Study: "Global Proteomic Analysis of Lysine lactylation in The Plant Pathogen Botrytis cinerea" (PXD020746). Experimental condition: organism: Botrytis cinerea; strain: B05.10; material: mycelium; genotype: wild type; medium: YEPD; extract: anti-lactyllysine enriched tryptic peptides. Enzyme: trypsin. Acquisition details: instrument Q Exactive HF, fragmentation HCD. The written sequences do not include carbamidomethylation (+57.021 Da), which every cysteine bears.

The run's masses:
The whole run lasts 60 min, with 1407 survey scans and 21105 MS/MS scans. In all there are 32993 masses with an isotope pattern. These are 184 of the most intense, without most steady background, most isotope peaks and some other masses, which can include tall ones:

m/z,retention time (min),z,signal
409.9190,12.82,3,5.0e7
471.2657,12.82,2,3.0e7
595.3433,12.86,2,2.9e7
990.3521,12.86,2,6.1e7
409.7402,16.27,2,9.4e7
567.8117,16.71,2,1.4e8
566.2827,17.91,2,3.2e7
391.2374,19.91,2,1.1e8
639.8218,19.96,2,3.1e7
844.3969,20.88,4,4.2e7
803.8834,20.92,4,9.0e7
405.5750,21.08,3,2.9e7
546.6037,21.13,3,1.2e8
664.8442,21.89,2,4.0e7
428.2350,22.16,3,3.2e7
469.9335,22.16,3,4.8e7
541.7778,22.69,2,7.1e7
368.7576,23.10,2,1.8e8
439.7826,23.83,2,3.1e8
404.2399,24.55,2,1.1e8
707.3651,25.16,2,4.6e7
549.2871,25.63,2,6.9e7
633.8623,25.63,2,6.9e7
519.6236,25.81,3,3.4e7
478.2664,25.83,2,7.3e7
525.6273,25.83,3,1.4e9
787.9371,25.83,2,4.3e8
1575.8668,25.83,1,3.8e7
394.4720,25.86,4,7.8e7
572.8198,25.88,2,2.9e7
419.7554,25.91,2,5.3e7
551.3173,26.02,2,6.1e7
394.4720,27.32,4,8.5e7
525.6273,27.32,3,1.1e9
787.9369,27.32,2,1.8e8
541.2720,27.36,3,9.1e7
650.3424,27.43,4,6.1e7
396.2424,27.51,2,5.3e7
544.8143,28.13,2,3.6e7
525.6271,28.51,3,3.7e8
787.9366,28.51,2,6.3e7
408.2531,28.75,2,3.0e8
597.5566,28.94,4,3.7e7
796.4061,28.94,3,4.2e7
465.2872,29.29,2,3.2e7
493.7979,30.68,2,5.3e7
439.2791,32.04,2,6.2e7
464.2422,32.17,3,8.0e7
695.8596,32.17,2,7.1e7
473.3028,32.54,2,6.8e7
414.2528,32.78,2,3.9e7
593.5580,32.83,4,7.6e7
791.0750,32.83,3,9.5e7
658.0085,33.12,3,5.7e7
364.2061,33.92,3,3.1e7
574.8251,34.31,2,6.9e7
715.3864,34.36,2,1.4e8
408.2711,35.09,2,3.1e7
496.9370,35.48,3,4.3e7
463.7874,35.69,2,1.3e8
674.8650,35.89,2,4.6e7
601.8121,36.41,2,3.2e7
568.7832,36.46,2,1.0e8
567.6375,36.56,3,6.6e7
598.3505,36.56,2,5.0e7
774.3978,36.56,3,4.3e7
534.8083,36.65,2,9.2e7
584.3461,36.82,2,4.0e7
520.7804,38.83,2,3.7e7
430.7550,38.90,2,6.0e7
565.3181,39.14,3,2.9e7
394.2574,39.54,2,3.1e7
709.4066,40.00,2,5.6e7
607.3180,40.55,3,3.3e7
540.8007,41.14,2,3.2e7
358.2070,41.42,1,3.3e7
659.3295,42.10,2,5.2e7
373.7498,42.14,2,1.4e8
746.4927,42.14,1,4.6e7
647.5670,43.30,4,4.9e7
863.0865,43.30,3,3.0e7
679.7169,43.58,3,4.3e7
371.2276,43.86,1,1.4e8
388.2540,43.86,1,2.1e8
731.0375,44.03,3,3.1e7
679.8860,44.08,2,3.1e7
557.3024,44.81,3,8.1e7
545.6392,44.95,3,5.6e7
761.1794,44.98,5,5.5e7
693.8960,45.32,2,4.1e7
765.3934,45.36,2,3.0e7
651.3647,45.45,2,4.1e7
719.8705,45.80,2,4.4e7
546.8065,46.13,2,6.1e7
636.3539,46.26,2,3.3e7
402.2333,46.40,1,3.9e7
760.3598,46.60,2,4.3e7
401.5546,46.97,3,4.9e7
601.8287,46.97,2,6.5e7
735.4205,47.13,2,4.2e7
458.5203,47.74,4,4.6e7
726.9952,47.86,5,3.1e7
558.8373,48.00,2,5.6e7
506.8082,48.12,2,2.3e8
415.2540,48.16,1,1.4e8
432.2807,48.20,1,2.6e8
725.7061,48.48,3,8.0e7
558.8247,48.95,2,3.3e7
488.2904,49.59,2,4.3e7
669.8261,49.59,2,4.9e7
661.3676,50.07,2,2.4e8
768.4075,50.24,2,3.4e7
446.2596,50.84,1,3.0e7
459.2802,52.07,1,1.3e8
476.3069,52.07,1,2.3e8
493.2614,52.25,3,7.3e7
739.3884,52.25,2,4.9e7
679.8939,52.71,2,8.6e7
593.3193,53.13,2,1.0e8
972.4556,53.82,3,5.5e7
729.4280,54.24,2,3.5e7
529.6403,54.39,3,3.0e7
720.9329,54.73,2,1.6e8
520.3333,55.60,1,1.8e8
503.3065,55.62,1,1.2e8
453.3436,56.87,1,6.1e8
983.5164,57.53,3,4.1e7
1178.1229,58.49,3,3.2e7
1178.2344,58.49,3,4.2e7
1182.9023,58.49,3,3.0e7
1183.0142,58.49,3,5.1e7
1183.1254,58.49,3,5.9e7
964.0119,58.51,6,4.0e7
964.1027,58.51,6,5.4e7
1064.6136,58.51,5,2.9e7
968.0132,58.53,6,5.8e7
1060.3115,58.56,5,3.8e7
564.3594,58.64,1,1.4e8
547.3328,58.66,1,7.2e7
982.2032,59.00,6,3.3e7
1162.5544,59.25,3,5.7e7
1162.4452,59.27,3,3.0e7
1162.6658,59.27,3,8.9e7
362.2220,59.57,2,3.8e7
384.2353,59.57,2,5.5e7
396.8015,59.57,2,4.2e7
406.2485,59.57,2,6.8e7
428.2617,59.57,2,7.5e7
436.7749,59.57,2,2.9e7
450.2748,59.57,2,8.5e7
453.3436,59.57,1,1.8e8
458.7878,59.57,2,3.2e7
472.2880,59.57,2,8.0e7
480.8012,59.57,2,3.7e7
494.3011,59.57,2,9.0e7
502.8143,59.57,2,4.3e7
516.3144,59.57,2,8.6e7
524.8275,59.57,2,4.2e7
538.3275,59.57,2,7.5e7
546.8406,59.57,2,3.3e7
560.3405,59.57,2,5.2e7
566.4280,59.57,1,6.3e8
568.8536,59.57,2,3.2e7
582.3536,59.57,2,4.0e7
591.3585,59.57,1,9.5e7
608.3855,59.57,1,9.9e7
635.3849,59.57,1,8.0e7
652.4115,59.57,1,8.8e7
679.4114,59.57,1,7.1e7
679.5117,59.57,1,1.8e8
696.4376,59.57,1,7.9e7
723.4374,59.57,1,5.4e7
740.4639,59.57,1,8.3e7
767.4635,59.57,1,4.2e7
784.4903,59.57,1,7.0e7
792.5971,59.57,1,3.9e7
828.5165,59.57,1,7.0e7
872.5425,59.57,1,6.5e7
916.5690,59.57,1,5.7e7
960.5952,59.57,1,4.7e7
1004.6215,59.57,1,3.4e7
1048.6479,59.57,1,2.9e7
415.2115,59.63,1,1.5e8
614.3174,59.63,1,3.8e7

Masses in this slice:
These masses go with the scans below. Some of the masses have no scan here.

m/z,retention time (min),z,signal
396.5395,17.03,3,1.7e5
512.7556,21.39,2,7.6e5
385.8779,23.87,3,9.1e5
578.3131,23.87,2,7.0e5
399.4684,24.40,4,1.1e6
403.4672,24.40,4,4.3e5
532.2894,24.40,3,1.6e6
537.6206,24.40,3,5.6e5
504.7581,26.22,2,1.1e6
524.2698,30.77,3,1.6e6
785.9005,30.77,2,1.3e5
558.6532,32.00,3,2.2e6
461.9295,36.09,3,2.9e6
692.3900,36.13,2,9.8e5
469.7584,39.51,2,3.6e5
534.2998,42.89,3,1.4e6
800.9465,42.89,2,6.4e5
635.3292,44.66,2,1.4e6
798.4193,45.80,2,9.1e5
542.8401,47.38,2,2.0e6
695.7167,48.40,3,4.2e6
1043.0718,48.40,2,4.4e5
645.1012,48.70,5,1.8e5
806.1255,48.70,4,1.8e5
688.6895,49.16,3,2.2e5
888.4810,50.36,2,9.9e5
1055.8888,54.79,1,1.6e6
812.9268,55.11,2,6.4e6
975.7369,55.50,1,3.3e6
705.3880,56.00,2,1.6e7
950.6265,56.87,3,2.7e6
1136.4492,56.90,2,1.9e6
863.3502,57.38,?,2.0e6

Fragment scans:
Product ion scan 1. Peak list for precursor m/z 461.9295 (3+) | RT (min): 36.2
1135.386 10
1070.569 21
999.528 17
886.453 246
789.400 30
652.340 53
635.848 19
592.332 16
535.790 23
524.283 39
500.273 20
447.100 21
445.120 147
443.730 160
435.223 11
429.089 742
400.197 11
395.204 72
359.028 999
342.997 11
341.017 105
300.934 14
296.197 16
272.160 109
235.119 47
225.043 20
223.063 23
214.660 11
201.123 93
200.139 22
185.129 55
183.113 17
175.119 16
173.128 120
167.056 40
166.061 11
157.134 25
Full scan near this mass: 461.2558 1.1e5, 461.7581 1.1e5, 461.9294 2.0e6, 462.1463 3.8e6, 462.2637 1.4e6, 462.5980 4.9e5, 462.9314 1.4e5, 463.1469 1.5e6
Best hit: LSLALPHQSVYR
Assignment confidence: 99%
Interpreted peaks:
175.119 y1
524.283 y4
652.340 y5
789.400 y6
395.204 y6(2+)
886.453 y7
443.730 y7(2+)
999.528 y8
500.273 y8(2+)
1070.569 y9
535.790 y9(2+)
592.332 y10(2+)
635.848 y11(2+)
201.123 b2
183.113 b2-H2O
296.197 b3-H2O
173.128 a2
272.160 internal-SLA

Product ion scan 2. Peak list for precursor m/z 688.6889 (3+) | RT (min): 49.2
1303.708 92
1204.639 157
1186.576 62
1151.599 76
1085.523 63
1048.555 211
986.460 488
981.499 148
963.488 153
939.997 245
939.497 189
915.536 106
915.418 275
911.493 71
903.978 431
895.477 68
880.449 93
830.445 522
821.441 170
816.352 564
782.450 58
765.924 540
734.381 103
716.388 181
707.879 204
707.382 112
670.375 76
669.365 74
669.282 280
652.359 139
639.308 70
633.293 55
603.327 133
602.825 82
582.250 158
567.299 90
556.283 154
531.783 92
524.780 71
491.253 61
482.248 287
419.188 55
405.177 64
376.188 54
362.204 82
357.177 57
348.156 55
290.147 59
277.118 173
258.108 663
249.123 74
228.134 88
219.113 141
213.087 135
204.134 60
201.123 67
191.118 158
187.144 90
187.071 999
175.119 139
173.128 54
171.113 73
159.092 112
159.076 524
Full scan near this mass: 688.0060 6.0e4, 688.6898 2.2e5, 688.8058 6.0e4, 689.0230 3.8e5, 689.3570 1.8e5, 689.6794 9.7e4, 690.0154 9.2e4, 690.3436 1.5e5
Best hit: DAAFEVQVGVHELLGHGTGK
Assignment confidence: 99%
Interpreted peaks:
204.134 y2
362.204 y4
556.283 y6
669.365 y7
782.450 y8
911.493 y9
1048.555 y10
524.780 y10(2+)
1204.639 y12
602.825 y12(2+)
1303.708 y13
652.359 y13(2+)
716.388 y14(2+)
765.924 y15(2+)
830.445 y16(2+)
903.978 y17(2+)
939.497 y18(2+)
187.071 b2
258.108 b3
405.177 b4
633.293 b6
880.449 b17(2+)
707.382 y14-H2O(2+)
707.879 y14-NH3(2+)
821.441 y16-H2O(2+)
159.076 a2
171.113 internal-LG
191.118 internal-AF-CO
219.113 internal-AF
228.134 internal-VQ
249.123 internal-FE-CO
277.118 internal-FE
290.147 internal-AAF
348.156 internal-AFE
357.177 internal-EVQ
376.188 internal-FEV
939.997 y18(2+) isotope

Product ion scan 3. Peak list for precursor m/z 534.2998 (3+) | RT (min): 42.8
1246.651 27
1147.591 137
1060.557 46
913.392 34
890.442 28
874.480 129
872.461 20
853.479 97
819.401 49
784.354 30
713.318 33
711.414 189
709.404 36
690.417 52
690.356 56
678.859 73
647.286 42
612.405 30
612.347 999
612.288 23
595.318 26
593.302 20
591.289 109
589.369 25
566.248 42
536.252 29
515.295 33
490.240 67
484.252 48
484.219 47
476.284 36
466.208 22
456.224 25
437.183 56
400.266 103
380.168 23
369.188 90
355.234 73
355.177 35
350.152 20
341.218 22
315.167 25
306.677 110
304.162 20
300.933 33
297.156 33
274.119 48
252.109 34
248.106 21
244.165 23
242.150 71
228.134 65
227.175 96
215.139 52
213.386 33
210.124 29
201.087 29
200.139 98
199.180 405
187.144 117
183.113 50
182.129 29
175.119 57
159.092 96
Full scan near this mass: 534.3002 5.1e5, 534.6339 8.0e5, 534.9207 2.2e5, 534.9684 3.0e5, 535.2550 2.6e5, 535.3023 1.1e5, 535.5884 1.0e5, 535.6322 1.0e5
Best hit: IIQVSWYVPDRPK
Assignment confidence: 99%
Interpreted peaks:
244.165 y2
400.266 y3
515.295 y4
612.347 y5
306.677 y5(2+)
711.414 y6
874.480 y7
1060.557 y8
1147.591 y9
1246.651 y10
227.175 b2
355.234 b3
595.318 y5-NH3
678.859 y11-H2O(2+)
709.404 b6-H2O
872.461 b7-H2O
199.180 a2
200.139 internal-QV-CO
228.134 internal-QV
242.150 internal-IQ
274.119 internal-SW
297.156 internal-QVS-H2O
315.167 internal-QVS
341.218 internal-IQV
350.152 internal-WY
369.188 internal-PDR
437.183 internal-SWY
536.252 internal-VSWY
159.092 immonium W
Probably co-isolated: NHQWFAEVTWER, 3+, precursor 534.92. Ions: y1 175.119, b2 252.109, y2 304.162, b3 380.168, y3 490.240, b4 566.248, y4 591.289, y5 690.356, b5 713.318, b6 784.354, y6 819.401, y7 890.442, b7 913.392

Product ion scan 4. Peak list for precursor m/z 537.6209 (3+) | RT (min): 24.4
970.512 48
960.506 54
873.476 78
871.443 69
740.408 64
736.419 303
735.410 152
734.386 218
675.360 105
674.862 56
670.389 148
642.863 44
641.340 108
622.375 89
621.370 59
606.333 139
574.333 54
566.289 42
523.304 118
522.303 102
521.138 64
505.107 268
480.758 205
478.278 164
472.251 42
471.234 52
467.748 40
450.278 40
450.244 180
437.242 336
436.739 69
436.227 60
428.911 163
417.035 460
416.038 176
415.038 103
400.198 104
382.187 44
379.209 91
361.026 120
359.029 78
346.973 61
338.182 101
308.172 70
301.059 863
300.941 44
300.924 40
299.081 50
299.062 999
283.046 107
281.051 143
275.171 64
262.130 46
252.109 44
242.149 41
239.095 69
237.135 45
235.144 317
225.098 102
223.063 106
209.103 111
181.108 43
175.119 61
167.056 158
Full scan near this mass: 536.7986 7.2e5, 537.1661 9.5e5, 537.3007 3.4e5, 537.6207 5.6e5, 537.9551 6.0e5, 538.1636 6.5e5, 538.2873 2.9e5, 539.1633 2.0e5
Best hit: YVHAAVVHGAAM(ox)LGAK
Assignment confidence: 99%
Interpreted peaks:
275.171 y3
606.333 y6
734.386 y8
871.443 y9
436.227 y9(2+)
970.512 y10
674.862 y14(2+)
450.244 y14(3+)
400.198 b3
471.234 b4
641.340 b6
740.408 b7
467.748 b9(2+)
670.389 y8-CH4SO
642.863 y14-CH4SO(2+)
382.187 b3-H2O
235.144 a2

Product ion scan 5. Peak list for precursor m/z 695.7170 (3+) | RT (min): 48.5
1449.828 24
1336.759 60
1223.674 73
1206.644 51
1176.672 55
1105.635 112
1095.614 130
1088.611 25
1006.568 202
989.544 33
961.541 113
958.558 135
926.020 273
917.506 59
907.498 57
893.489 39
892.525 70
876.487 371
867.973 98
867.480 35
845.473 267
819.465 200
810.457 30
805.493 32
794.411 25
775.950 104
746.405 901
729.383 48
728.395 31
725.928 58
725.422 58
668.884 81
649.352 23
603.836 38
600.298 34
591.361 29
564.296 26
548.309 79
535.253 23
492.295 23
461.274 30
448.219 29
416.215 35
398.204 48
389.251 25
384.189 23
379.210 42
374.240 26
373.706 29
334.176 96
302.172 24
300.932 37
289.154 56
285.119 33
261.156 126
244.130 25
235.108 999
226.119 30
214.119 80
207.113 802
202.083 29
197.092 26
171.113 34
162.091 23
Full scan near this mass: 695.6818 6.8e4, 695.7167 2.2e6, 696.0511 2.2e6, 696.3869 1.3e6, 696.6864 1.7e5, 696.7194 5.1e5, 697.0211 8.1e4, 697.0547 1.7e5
Best hit: YAVNSTIIQHLVPTSSLNK
Assignment confidence: 99%
Interpreted peaks:
261.156 y2
374.240 y3
461.274 y4
548.309 y5
649.352 y6
746.405 y7
373.706 y7(2+)
845.473 y8
958.558 y9
1095.614 y10
1223.674 y11
1336.759 y12
668.884 y12(2+)
725.422 y13(2+)
775.950 y14(2+)
819.465 y15(2+)
876.487 y16(2+)
926.020 y17(2+)
961.541 y18(2+)
235.108 b2
334.176 b3
448.219 b4
535.253 b5
564.296 b10(2+)
244.130 y2-NH3
728.395 y7-H2O
729.383 y7-NH3
1206.644 y11-NH3
810.457 y15-H2O(2+)
867.480 y16-H2O(2+)
867.973 y16-NH3(2+)
917.506 y17-NH3(2+)
207.113 a2
171.113 internal-AV
202.083 internal-NS
214.119 internal-VN
302.172 internal-STI
379.210 internal-IQH
416.215 internal-NSTI
492.295 internal-IIQH
600.298 internal-PTSSLN
725.928 y13(2+) isotope

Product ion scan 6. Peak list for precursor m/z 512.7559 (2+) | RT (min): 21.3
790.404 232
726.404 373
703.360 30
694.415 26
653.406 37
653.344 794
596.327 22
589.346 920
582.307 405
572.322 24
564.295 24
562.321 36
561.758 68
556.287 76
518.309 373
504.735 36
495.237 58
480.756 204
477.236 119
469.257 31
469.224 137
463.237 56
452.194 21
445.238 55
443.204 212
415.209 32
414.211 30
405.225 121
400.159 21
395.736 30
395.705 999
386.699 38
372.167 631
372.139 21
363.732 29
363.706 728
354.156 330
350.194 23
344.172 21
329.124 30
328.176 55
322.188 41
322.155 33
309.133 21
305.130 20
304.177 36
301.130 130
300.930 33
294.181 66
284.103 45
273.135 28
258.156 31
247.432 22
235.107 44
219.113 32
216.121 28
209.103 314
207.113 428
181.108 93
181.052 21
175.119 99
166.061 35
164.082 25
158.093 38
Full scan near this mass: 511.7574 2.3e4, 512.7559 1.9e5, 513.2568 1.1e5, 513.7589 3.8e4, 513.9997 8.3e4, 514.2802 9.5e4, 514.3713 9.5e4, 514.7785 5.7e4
Best hit: AYHALFM(ox)R
Assignment confidence: 99%
Interpreted peaks:
175.119 y1
322.155 y2
469.224 y3
582.307 y4
653.344 y5
790.404 y6
395.705 y6(2+)
477.236 y7(2+)
235.107 b2
372.167 b3
443.204 b4
556.287 b5
703.360 b6
158.093 y1-NH3
258.156 y2-CH4SO
305.130 y2-NH3
405.225 y3-CH4SO
452.194 y3-NH3
518.309 y4-CH4SO
564.295 y4-H2O
589.346 y5-CH4SO
726.404 y6-CH4SO
363.706 y6-CH4SO(2+)
445.238 y7-CH4SO(2+)
354.156 b3-H2O
207.113 a2
344.172 a3
415.209 a4
480.756 precursor-CH4SO(2+)
181.108 internal-HA-CO
209.103 internal-HA
273.135 internal-YH-CO
301.130 internal-YH
322.188 internal-HAL
469.257 internal-HALF

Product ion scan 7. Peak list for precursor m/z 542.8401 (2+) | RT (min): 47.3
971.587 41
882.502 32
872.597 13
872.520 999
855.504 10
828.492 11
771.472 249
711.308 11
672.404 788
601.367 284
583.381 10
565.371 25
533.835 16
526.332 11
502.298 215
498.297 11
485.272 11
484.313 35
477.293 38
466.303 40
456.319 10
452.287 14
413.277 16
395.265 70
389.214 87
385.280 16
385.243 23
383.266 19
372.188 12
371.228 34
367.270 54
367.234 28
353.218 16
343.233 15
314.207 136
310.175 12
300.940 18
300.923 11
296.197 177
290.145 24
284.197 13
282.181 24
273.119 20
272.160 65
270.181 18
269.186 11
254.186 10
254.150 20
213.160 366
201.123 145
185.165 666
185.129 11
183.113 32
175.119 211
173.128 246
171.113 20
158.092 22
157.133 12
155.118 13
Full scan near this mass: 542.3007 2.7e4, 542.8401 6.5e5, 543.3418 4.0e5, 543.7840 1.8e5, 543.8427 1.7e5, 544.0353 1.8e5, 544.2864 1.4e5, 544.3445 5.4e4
Best hit: LVTVAVLVDR
Assignment confidence: 99%
Interpreted peaks:
175.119 y1
290.145 y2
389.214 y3
502.298 y4
601.367 y5
672.404 y6
771.472 y7
872.520 y8
971.587 y9
213.160 b2
314.207 b3
413.277 b4
484.313 b5
583.381 b6
158.092 y1-NH3
273.119 y2-NH3
372.188 y3-NH3
485.272 y4-NH3
477.293 y9-H2O(2+)
296.197 b3-H2O
395.265 b4-H2O
466.303 b5-H2O
565.371 b6-H2O
185.165 a2
385.280 a4
456.319 a5
533.835 precursor-H2O(2+)
171.113 internal-VA
173.128 internal-VT-CO
183.113 internal-VT-H2O
201.123 internal-VT
254.150 internal-TVA-H2O
270.181 internal-VAV
272.160 internal-TVA
284.197 internal-AVL
371.228 internal-VTVA
383.266 internal-VAVL

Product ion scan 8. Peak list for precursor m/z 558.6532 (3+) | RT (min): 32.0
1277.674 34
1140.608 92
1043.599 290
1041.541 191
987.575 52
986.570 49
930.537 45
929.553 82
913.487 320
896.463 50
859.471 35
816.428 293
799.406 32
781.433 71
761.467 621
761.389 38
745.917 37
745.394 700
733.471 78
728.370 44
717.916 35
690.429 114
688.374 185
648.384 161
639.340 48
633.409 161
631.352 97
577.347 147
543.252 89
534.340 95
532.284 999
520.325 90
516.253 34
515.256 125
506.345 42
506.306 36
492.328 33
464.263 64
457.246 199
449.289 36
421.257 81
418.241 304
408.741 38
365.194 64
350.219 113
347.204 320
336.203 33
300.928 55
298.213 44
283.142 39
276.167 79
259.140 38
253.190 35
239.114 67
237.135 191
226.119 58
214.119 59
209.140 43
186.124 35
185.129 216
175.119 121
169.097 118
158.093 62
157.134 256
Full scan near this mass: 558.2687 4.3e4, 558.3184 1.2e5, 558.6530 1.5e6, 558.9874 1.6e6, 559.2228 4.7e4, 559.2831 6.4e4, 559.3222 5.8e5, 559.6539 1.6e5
Best hit: IAIVHVGAPAGGVNAATR
Assignment confidence: 99%
Interpreted peaks:
175.119 y1
276.167 y2
347.204 y3
418.241 y4
532.284 y5
631.352 y6
688.374 y7
745.394 y8
816.428 y9
913.487 y10
457.246 y10(2+)
1041.541 y12
1140.608 y13
1277.674 y14
639.340 y14(2+)
185.129 b2
298.213 b3
534.340 b5
633.409 b6
690.429 b7
761.467 b8
929.553 b10
986.570 b11
1043.599 b12
158.093 y1-NH3
259.140 y2-NH3
515.256 y5-NH3
728.370 y8-NH3
799.406 y9-NH3
896.463 y10-NH3
157.134 a2
506.345 a5
733.471 a8
169.097 internal-AP
186.124 internal-VN-CO
209.140 internal-VH-CO
214.119 internal-VN
226.119 internal-GAP
237.135 internal-VH
283.142 internal-PAGG
336.203 internal-VHV
350.219 internal-IVH
365.194 internal-HVGA
421.257 internal-AIVH
449.289 internal-IVHV
987.575 b11 isotope

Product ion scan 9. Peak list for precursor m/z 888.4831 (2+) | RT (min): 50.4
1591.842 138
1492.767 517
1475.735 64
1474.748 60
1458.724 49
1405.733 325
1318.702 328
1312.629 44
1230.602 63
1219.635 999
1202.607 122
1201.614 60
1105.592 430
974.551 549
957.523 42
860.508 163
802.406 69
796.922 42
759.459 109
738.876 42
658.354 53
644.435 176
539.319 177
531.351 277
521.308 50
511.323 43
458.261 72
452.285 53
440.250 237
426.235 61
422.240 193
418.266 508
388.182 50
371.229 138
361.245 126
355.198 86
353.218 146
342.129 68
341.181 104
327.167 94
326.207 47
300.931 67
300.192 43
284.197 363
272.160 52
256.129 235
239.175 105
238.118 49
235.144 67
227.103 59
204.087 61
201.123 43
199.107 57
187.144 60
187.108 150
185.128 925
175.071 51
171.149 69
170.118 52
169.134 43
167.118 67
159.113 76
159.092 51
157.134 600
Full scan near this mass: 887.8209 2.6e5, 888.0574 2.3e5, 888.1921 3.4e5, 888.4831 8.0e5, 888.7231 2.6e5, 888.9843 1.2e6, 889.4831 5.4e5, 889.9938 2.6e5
Best hit: AIVSSVNMNTDLLGK(hib)K
Assignment confidence: 85%
Interpreted peaks:
361.245 y2
418.266 y3
531.351 y4
644.435 y5
759.459 y6
860.508 y7
974.551 y8
1105.592 y9
1219.635 y10
1318.702 y11
1405.733 y12
1492.767 y13
1591.842 y14
185.128 b2
284.197 b3
371.229 b4
458.261 b5
802.406 b8
957.523 y8-NH3
1201.614 y10-H2O
1202.607 y10-NH3
1474.748 y13-H2O
1475.735 y13-NH3
167.118 b2-H2O
353.218 b4-H2O
440.250 b5-H2O
539.319 b6-H2O
157.134 a2
159.113 internal-VS-CO
175.071 internal-SS
187.108 internal-VS
272.160 internal-GK(hib)
300.192 internal-IVS
388.182 internal-SSVN

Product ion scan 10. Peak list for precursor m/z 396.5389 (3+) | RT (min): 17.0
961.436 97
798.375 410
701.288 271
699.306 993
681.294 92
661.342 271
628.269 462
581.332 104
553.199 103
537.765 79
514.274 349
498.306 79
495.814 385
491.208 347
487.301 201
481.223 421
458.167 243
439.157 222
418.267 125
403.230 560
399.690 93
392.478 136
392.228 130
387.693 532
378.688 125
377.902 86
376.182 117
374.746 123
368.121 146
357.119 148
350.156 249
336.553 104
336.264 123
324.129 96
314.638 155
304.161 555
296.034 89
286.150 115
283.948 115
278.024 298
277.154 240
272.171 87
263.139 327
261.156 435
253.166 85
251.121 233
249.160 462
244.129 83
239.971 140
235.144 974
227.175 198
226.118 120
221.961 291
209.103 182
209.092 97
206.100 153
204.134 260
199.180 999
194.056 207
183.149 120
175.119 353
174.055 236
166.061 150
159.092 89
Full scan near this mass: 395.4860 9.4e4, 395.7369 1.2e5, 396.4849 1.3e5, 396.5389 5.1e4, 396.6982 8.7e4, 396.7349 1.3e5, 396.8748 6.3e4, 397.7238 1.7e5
Best hit: IIYVAHDDNK
Assignment confidence: 99%
Interpreted peaks:
261.156 y2
376.182 y3
491.208 y4
628.269 y5
314.638 y5(2+)
699.306 y6
350.156 y6(2+)
798.375 y7
399.690 y7(2+)
961.436 y8
481.223 y8(2+)
537.765 y9(2+)
227.175 b2
244.129 y2-NH3
681.294 y6-H2O
199.180 a2
324.129 internal-AHD
368.121 internal-HDD
439.157 internal-AHDD

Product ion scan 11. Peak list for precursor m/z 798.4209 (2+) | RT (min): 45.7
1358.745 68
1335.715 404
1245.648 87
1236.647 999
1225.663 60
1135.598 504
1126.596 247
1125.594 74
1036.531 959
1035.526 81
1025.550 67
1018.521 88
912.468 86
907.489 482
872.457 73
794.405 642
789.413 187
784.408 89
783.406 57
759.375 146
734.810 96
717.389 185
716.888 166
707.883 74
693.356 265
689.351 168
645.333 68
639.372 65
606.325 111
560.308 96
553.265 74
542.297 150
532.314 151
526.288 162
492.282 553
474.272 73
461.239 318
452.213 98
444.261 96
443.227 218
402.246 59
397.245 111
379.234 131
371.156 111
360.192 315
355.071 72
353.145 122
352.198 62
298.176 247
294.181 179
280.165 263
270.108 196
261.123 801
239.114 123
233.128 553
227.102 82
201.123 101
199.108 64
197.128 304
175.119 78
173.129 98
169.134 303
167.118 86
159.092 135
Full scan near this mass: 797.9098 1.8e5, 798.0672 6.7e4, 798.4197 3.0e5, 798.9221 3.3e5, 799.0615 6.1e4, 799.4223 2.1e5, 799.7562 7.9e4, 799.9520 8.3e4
Best hit: YPVTVEITSNPTFK
Assignment confidence: 99%
Interpreted peaks:
294.181 y2
492.282 y4
606.325 y5
693.356 y6
794.405 y7
907.489 y8
1036.531 y9
1135.598 y10
1236.647 y11
1335.715 y12
716.888 y13(2+)
261.123 b2
360.192 b3
461.239 b4
560.308 b5
689.351 b6
474.272 y4-H2O
1018.521 y9-H2O
707.883 y13-H2O(2+)
443.227 b4-H2O
542.297 b5-H2O
233.128 a2
532.314 a5
789.413 precursor-H2O(2+)
169.134 internal-PV-CO
173.129 internal-VT-CO
197.128 internal-PV
199.108 internal-PT
201.123 internal-VT
280.165 internal-PVT-H2O
298.176 internal-PVT
397.245 internal-PVTV
526.288 internal-PVTVE
639.372 internal-PVTVEI
717.389 y13(2+) isotope

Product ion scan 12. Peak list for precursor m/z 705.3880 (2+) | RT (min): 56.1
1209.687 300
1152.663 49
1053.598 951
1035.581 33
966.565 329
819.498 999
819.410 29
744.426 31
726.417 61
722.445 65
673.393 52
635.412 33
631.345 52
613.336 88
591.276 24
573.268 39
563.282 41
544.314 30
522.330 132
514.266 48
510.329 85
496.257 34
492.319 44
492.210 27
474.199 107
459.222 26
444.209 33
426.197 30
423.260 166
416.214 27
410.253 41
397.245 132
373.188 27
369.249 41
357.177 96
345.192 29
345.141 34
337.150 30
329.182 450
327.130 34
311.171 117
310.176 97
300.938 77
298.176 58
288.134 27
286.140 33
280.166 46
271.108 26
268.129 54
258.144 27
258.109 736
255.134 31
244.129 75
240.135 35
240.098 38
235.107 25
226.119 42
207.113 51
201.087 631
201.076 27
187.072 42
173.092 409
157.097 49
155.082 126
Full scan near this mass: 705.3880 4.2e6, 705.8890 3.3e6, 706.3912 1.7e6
Best hit: AEGVSFPSIVLYK
Assignment confidence: 99%
Interpreted peaks:
310.176 y2
423.260 y3
522.330 y4
635.412 y5
722.445 y6
819.498 y7
410.253 y7(2+)
966.565 y8
1053.598 y9
1152.663 y10
1209.687 y11
201.087 b2
258.109 b3
357.177 b4
444.209 b5
591.276 b6
1035.581 y9-H2O
240.098 b3-H2O
426.197 b5-H2O
573.268 b6-H2O
173.092 a2
329.182 a4
416.214 a5
563.282 a6
157.097 internal-GV
187.072 internal-EG
207.113 internal-SF-CO
226.119 internal-GVS-H2O
235.107 internal-SF
244.129 internal-GVS
268.129 internal-EGV-H2O
280.166 internal-PSI-H2O
286.140 internal-EGV
298.176 internal-PSI
397.245 internal-PSIV
510.329 internal-PSIVL
673.393 internal-PSIVLY

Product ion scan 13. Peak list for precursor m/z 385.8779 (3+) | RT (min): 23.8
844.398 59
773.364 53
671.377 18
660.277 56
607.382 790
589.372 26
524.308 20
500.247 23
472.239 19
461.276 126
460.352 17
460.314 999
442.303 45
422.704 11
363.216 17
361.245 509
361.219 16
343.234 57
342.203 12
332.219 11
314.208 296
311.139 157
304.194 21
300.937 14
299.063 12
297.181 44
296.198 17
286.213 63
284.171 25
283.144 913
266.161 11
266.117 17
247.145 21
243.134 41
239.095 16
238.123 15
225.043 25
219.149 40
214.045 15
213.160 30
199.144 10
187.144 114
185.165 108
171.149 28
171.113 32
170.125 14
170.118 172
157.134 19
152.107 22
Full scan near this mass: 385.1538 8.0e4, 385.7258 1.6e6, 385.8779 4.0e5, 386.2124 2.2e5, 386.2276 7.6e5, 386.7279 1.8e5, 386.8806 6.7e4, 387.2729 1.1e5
Best hit: LVVALCSEHK
Assignment confidence: 90%
Interpreted peaks:
284.171 y2
500.247 y4
660.277 y5
773.364 y6
844.398 y7
422.704 y7(2+)
472.239 y8(2+)
213.160 b2
266.161 y2-H2O
185.165 a2

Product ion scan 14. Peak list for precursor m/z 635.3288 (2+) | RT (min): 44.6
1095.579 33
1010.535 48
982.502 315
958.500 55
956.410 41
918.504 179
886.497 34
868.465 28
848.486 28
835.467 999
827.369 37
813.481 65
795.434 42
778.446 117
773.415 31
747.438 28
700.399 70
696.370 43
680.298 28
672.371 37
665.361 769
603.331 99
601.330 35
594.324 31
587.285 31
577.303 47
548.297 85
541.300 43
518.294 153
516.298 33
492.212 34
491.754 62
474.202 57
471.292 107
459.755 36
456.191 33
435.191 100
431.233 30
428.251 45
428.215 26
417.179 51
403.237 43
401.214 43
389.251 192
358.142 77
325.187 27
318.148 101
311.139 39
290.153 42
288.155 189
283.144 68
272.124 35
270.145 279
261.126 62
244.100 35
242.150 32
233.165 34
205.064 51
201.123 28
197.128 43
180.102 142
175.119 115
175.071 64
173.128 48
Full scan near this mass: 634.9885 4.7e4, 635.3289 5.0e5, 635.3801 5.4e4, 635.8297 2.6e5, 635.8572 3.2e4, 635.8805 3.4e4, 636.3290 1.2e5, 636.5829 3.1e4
Best hit: SSLM(ox)GIFEK(hib)R
Assignment confidence: 90%
Interpreted peaks:
175.119 y1
389.251 y2
518.294 y3
665.361 y4
778.446 y5
835.467 y6
982.502 y7
491.754 y7(2+)
1095.579 y8
548.297 y8(2+)
175.071 b2
288.155 b3
435.191 b4
492.212 b5
918.504 y7-CH4SO
459.755 y7-CH4SO(2+)
516.298 y8-CH4SO(2+)
270.145 b3-H2O
417.179 b4-H2O
428.215 b5-CH4SO
474.202 b5-H2O
541.300 b6-CH4SO
587.285 b6-H2O
603.331 precursor-CH4SO(2+)
173.128 internal-SL-CO
201.123 internal-SL
205.064 internal-M(ox)G
261.126 internal-LM(ox)
318.148 internal-LM(ox)G
431.233 internal-LM(ox)GI

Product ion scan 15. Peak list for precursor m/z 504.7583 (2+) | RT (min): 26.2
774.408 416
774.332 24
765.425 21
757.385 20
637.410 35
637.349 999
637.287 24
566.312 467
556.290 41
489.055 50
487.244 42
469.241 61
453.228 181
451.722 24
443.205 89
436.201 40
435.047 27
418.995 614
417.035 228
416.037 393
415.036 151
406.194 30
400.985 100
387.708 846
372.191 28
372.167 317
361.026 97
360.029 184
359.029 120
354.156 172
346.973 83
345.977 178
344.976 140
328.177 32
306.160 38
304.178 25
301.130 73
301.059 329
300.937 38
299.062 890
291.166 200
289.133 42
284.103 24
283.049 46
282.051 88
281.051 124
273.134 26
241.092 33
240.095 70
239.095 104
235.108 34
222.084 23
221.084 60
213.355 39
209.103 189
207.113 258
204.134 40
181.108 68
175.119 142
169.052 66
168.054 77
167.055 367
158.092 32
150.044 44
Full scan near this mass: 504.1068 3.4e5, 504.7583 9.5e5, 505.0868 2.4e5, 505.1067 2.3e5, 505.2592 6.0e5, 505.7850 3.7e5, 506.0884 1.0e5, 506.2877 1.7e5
Relative to scan 6, this peptide measures about 16.00 Da lighter. Recurring here: that scan's b2, b3, b4, b5 and y1. Moved by the same mass: scan 6's y2 to 306.160, y3 to 453.228, y4 to 566.312, y5 to 637.349, y6 to 774.408.
Best hit: AYHALFMR
Assignment confidence: 99%
Interpreted peaks:
175.119 y1
306.160 y2
453.228 y3
566.312 y4
637.349 y5
774.408 y6
387.708 y6(2+)
469.241 y7(2+)
235.108 b2
372.167 b3
443.205 b4
556.290 b5
158.092 y1-NH3
289.133 y2-NH3
436.201 y3-NH3
757.385 y6-NH3
354.156 b3-H2O
207.113 a2
181.108 internal-HA-CO
209.103 internal-HA
273.134 internal-YH-CO
301.130 internal-YH

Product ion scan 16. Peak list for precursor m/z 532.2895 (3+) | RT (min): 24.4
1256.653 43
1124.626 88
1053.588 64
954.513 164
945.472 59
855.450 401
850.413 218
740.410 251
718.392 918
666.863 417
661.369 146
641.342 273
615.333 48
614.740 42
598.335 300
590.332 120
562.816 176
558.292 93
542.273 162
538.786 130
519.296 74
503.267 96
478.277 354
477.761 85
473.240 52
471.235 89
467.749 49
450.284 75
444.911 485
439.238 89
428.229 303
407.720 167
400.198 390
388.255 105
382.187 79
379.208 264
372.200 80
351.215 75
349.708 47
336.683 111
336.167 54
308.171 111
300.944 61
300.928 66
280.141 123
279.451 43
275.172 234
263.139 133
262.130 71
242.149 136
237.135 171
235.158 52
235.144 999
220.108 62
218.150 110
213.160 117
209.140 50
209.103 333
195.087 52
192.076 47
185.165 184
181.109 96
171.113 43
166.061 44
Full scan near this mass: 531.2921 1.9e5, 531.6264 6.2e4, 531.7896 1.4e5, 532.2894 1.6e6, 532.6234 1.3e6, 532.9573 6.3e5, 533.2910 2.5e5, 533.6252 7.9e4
Compared with scan 4, this peptide measures about 15.99 Da lighter. The peaks in common include scan 4's b3, b4, b6, b7, b9(2+) and y3. Moved by the same mass, divided by the ion's charge: scan 4's y6 to 590.332, y8 to 718.392, y9 to 855.450, y9(2+) to 428.229, y10 to 954.513.
Best hit: YVHAAVVHGAAMLGAK
Assignment confidence: 99%
Interpreted peaks:
218.150 y2
275.172 y3
388.255 y4
519.296 y5
590.332 y6
661.369 y7
718.392 y8
855.450 y9
428.229 y9(2+)
954.513 y10
477.761 y10(2+)
1053.588 y11
1124.626 y12
562.816 y12(2+)
598.335 y13(2+)
666.863 y14(2+)
444.911 y14(3+)
263.139 b2
400.198 b3
471.235 b4
542.273 b5
641.342 b6
740.410 b7
439.238 b8(2+)
467.749 b9(2+)
503.267 b10(2+)
538.786 b11(2+)
382.187 b3-H2O
235.144 a2
372.200 a3
171.113 internal-AV
181.109 internal-HA-CO
195.087 internal-HG
209.103 internal-HA
209.140 internal-VH-CO
237.135 internal-VH
242.149 internal-AAV
280.141 internal-HAA
308.171 internal-VHA
379.208 internal-VHAA

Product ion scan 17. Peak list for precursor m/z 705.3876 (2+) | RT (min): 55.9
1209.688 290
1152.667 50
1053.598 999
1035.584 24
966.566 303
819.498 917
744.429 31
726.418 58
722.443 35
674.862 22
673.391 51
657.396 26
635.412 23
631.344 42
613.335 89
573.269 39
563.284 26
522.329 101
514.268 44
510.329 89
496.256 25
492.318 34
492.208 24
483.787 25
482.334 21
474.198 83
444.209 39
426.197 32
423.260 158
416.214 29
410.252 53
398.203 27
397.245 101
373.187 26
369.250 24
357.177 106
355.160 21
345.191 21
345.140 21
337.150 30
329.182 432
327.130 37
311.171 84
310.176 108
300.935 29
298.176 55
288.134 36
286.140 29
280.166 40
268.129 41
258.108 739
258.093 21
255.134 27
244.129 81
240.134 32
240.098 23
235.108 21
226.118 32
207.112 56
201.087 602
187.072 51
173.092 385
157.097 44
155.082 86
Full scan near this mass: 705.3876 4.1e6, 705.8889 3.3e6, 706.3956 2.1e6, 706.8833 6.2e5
Same precursor as scan 12 and at about the same time. Shared peaks include that scan's y5, y6, y7, y7(2+), y8, y9, y10 and y11.
Best hit: AEGVSFPSIVLYK
Assignment confidence: 99%
Interpreted peaks:
310.176 y2
423.260 y3
522.329 y4
635.412 y5
722.443 y6
819.498 y7
410.252 y7(2+)
966.566 y8
483.787 y8(2+)
1053.598 y9
1152.667 y10
1209.688 y11
201.087 b2
258.108 b3
357.177 b4
444.209 b5
1035.584 y9-H2O
240.098 b3-H2O
426.197 b5-H2O
573.269 b6-H2O
173.092 a2
329.182 a4
416.214 a5
157.097 internal-GV
187.072 internal-EG
207.112 internal-SF-CO
226.118 internal-GVS-H2O
235.108 internal-SF
244.129 internal-GVS
268.129 internal-EGV-H2O
280.166 internal-PSI-H2O
286.140 internal-EGV
298.176 internal-PSI
397.245 internal-PSIV
510.329 internal-PSIVL
673.391 internal-PSIVLY

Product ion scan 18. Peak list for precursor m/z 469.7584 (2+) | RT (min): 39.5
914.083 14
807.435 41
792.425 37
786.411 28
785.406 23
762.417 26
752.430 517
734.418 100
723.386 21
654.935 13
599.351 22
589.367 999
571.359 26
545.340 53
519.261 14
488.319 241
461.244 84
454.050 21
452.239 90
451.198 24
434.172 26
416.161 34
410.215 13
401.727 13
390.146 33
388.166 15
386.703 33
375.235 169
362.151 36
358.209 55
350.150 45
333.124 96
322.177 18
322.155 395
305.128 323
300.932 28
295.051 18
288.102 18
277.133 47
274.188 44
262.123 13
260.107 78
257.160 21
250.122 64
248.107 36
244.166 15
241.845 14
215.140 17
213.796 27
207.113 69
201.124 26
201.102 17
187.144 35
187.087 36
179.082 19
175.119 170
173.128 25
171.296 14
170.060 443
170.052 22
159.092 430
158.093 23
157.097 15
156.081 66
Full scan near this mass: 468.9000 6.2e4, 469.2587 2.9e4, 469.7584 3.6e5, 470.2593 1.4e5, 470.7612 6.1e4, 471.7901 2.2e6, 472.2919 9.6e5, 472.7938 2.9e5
Best hit: WYTITVR
Assignment confidence: 99%
Interpreted peaks:
175.119 y1
274.188 y2
375.235 y3
488.319 y4
589.367 y5
752.430 y6
350.150 b2
451.198 b3
158.093 y1-NH3
257.160 y2-NH3
358.209 y3-NH3
571.359 y5-H2O
734.418 y6-H2O
322.155 a2
461.244 precursor-NH3(2+)
173.128 internal-TV-CO
187.144 internal-TI-CO
201.124 internal-TV
215.140 internal-TI
159.092 immonium W

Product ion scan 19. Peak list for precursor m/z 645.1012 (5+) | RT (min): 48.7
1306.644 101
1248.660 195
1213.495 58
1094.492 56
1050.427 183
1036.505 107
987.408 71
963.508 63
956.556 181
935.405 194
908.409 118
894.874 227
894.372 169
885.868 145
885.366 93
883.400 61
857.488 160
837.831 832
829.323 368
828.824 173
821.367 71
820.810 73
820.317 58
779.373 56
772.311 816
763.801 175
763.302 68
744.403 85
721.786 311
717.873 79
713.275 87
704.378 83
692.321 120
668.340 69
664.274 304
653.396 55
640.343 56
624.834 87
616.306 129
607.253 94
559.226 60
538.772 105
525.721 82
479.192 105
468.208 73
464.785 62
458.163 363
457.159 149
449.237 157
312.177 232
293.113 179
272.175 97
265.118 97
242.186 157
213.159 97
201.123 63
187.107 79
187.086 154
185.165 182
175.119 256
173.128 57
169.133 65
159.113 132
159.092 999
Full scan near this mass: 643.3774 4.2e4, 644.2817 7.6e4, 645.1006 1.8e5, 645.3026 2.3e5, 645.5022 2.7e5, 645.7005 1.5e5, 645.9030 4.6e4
Best hit: VLKPGGTFGVYEWLMTDNYDNENEHHR
Assignment confidence: 99%
Interpreted peaks:
175.119 y1
312.177 y2
449.237 y3
692.321 y5
821.367 y6
935.405 y7
468.208 y7(2+)
1050.427 y8
525.721 y8(2+)
1213.495 y9
607.253 y9(2+)
664.274 y10(2+)
721.786 y11(2+)
772.311 y12(2+)
837.831 y13(2+)
894.372 y14(2+)
987.408 y15(2+)
213.159 b2
653.396 b7
857.488 b9
956.556 b10
1248.660 b12
624.834 b12(2+)
717.873 b13(2+)
713.275 y11-NH3(2+)
763.302 y12-H2O(2+)
763.801 y12-NH3(2+)
828.824 y13-H2O(2+)
829.323 y13-NH3(2+)
885.366 y14-H2O(2+)
185.165 a2
242.186 internal-LK
265.118 internal-YE-CO
293.113 internal-YE
479.192 internal-YEW
159.092 immonium W
885.868 y14-H2O(2+) isotope
894.874 y14(2+) isotope

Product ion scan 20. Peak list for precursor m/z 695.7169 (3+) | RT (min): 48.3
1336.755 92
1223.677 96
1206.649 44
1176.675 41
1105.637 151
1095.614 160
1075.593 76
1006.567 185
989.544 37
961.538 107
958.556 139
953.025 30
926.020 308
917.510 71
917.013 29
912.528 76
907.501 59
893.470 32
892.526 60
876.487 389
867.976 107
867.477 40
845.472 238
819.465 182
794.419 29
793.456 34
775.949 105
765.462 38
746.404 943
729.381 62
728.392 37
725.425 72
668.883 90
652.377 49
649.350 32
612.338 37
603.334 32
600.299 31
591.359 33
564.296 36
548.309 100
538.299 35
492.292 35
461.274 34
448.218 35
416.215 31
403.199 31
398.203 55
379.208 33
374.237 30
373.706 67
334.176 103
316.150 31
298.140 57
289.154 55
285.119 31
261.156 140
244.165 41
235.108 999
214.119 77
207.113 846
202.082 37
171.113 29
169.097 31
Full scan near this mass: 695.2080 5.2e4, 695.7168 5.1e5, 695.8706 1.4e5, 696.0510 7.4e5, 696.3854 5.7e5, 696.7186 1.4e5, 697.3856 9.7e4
The same precursor as scan 5 and at about the same time. The peaks in common include scan 5's y12, y12(2+), y13(2+), y14(2+), y15(2+), y16(2+), y17(2+) and y18(2+).
Best hit: YAVNSTIIQHLVPTSSLNK
Assignment confidence: 99%
Interpreted peaks:
261.156 y2
374.237 y3
461.274 y4
548.309 y5
649.350 y6
746.404 y7
373.706 y7(2+)
845.472 y8
958.556 y9
1095.614 y10
1223.677 y11
612.338 y11(2+)
1336.755 y12
668.883 y12(2+)
725.425 y13(2+)
775.949 y14(2+)
819.465 y15(2+)
876.487 y16(2+)
926.020 y17(2+)
961.538 y18(2+)
235.108 b2
334.176 b3
448.218 b4
564.296 b10(2+)
728.392 y7-H2O
729.381 y7-NH3
1206.649 y11-NH3
603.334 y11-H2O(2+)
867.477 y16-H2O(2+)
867.976 y16-NH3(2+)
917.013 y17-H2O(2+)
917.510 y17-NH3(2+)
953.025 y18-NH3(2+)
207.113 a2
171.113 internal-AV
202.082 internal-NS
214.119 internal-VN
379.208 internal-IQH
416.215 internal-NSTI
492.292 internal-IIQH
600.299 internal-PTSSLN

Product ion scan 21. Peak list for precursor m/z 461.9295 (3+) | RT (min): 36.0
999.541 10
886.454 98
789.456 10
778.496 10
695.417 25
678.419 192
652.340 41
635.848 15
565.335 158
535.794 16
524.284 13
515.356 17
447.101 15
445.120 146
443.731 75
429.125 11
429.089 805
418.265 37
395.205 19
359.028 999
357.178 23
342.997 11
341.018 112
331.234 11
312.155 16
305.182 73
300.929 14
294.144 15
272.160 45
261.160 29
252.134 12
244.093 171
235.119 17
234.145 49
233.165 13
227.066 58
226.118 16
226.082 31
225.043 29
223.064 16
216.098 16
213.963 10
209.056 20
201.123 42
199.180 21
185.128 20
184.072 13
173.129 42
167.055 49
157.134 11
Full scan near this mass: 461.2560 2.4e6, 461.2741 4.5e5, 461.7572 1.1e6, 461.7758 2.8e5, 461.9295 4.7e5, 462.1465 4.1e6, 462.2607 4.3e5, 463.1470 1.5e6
The same precursor as scan 1 and at about the same time. The peaks in common include that scan's y4, y5, y6(2+), y7, y7(2+), y8, y9(2+) and y11(2+).
Best hit: LSLALPHQSVYR
Assignment confidence: 90%
Interpreted peaks:
524.284 y4
652.340 y5
395.205 y6(2+)
886.454 y7
443.731 y7(2+)
999.541 y8
535.794 y9(2+)
635.848 y11(2+)
201.123 b2
173.129 a2

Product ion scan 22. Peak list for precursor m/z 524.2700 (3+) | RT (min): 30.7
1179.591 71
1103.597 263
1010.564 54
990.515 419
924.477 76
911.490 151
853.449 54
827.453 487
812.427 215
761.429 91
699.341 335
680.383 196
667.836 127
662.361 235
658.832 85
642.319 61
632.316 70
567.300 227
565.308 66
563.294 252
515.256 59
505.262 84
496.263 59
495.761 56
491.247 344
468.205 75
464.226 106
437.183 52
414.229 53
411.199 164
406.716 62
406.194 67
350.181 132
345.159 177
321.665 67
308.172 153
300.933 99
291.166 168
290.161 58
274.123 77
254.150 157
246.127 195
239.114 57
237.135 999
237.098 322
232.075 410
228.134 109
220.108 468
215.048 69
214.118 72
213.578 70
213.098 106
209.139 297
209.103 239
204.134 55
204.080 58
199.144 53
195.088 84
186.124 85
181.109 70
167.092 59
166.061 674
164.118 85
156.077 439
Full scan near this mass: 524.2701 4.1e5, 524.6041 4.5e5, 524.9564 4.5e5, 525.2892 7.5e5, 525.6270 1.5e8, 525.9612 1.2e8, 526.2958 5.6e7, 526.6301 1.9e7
Best hit: VHACLYFIRPTGH
Assignment confidence: 99%
Interpreted peaks:
156.077 y1
213.098 y2
411.199 y4
567.300 y5
680.383 y6
827.453 y7
414.229 y7(2+)
990.515 y8
495.761 y8(2+)
1103.597 y9
632.316 y10(2+)
667.836 y11(2+)
491.247 y12(3+)
237.135 b2
308.172 b3
468.205 b4
195.088 y2-H2O
658.832 y11-H2O(2+)
290.161 b3-H2O
209.139 a2
181.109 internal-HA-CO
204.080 internal-AC-CO
209.103 internal-HA
232.075 internal-AC
246.127 internal-CL-CO
274.123 internal-CL
345.159 internal-ACL
437.183 internal-CLY
496.263 y8(2+) isotope

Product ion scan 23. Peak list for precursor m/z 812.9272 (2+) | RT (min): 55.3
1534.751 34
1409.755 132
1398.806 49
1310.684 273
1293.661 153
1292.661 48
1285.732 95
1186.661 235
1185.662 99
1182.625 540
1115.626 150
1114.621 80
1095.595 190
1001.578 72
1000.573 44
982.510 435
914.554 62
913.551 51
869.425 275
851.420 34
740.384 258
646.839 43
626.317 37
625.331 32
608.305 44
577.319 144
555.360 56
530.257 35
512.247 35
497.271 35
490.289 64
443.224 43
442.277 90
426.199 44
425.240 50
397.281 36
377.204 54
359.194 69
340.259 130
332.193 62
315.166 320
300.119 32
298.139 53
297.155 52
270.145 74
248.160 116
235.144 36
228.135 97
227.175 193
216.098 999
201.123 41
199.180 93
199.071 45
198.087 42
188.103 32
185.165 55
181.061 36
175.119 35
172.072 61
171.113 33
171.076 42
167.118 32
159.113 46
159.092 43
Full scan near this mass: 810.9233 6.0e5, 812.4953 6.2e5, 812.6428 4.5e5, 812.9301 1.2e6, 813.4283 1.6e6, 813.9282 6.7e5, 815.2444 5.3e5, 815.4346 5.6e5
Best hit: TNVQSLLEYSLETK
Assignment confidence: 99%
Interpreted peaks:
248.160 y2
377.204 y3
490.289 y4
577.319 y5
740.384 y6
869.425 y7
982.510 y8
1095.595 y9
1182.625 y10
1310.684 y11
1409.755 y12
216.098 b2
315.166 b3
443.224 b4
530.257 b5
359.194 y3-H2O
851.420 y7-H2O
1293.661 y11-NH3
646.839 y11-H2O(2+)
198.087 b2-H2O
199.071 b2-NH3
297.155 b3-H2O
298.139 b3-NH3
426.199 b4-NH3
512.247 b5-H2O
625.331 b6-H2O
626.317 b6-NH3
188.103 a2
201.123 internal-SL
228.135 internal-VQ
Probably co-isolated: LILVANSTSGIIGPIR, 2+, precursor 812.49. Ions: y1 175.119, b2 227.175, b3 340.259, y4 442.277, y5 555.360, y9 913.551, y10 1000.573, y11 1114.621, y12 1185.662

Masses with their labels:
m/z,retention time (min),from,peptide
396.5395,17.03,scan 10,IIYVAHDDNK
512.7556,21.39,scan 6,AYHALFM(ox)R
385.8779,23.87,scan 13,LVVALCSEHK
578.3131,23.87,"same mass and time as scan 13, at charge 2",LVVALCSEHK
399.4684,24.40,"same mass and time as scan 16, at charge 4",YVHAAVVHGAAMLGAK
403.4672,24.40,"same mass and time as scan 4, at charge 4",YVHAAVVHGAAM(ox)LGAK
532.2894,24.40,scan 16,YVHAAVVHGAAMLGAK
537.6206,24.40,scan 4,YVHAAVVHGAAM(ox)LGAK
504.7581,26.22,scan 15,AYHALFMR
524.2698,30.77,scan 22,VHACLYFIRPTGH
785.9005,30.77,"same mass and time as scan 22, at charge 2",VHACLYFIRPTGH
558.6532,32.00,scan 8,IAIVHVGAPAGGVNAATR
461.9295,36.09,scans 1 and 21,LSLALPHQSVYR
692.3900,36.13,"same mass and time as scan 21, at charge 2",LSLALPHQSVYR
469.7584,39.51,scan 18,WYTITVR
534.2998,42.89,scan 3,IIQVSWYVPDRPK
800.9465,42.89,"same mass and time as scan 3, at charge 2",IIQVSWYVPDRPK
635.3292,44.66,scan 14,SSLM(ox)GIFEK(hib)R
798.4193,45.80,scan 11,YPVTVEITSNPTFK
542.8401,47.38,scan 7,LVTVAVLVDR
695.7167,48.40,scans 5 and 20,YAVNSTIIQHLVPTSSLNK
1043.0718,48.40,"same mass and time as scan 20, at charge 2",YAVNSTIIQHLVPTSSLNK
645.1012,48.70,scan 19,VLKPGGTFGVYEWLMTDNYDNENEHHR
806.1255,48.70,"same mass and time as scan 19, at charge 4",VLKPGGTFGVYEWLMTDNYDNENEHHR
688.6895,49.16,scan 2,DAAFEVQVGVHELLGHGTGK
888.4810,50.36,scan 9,AIVSSVNMNTDLLGK(hib)K
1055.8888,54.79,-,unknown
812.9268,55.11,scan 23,TNVQSLLEYSLETK
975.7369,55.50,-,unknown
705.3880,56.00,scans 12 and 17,AEGVSFPSIVLYK
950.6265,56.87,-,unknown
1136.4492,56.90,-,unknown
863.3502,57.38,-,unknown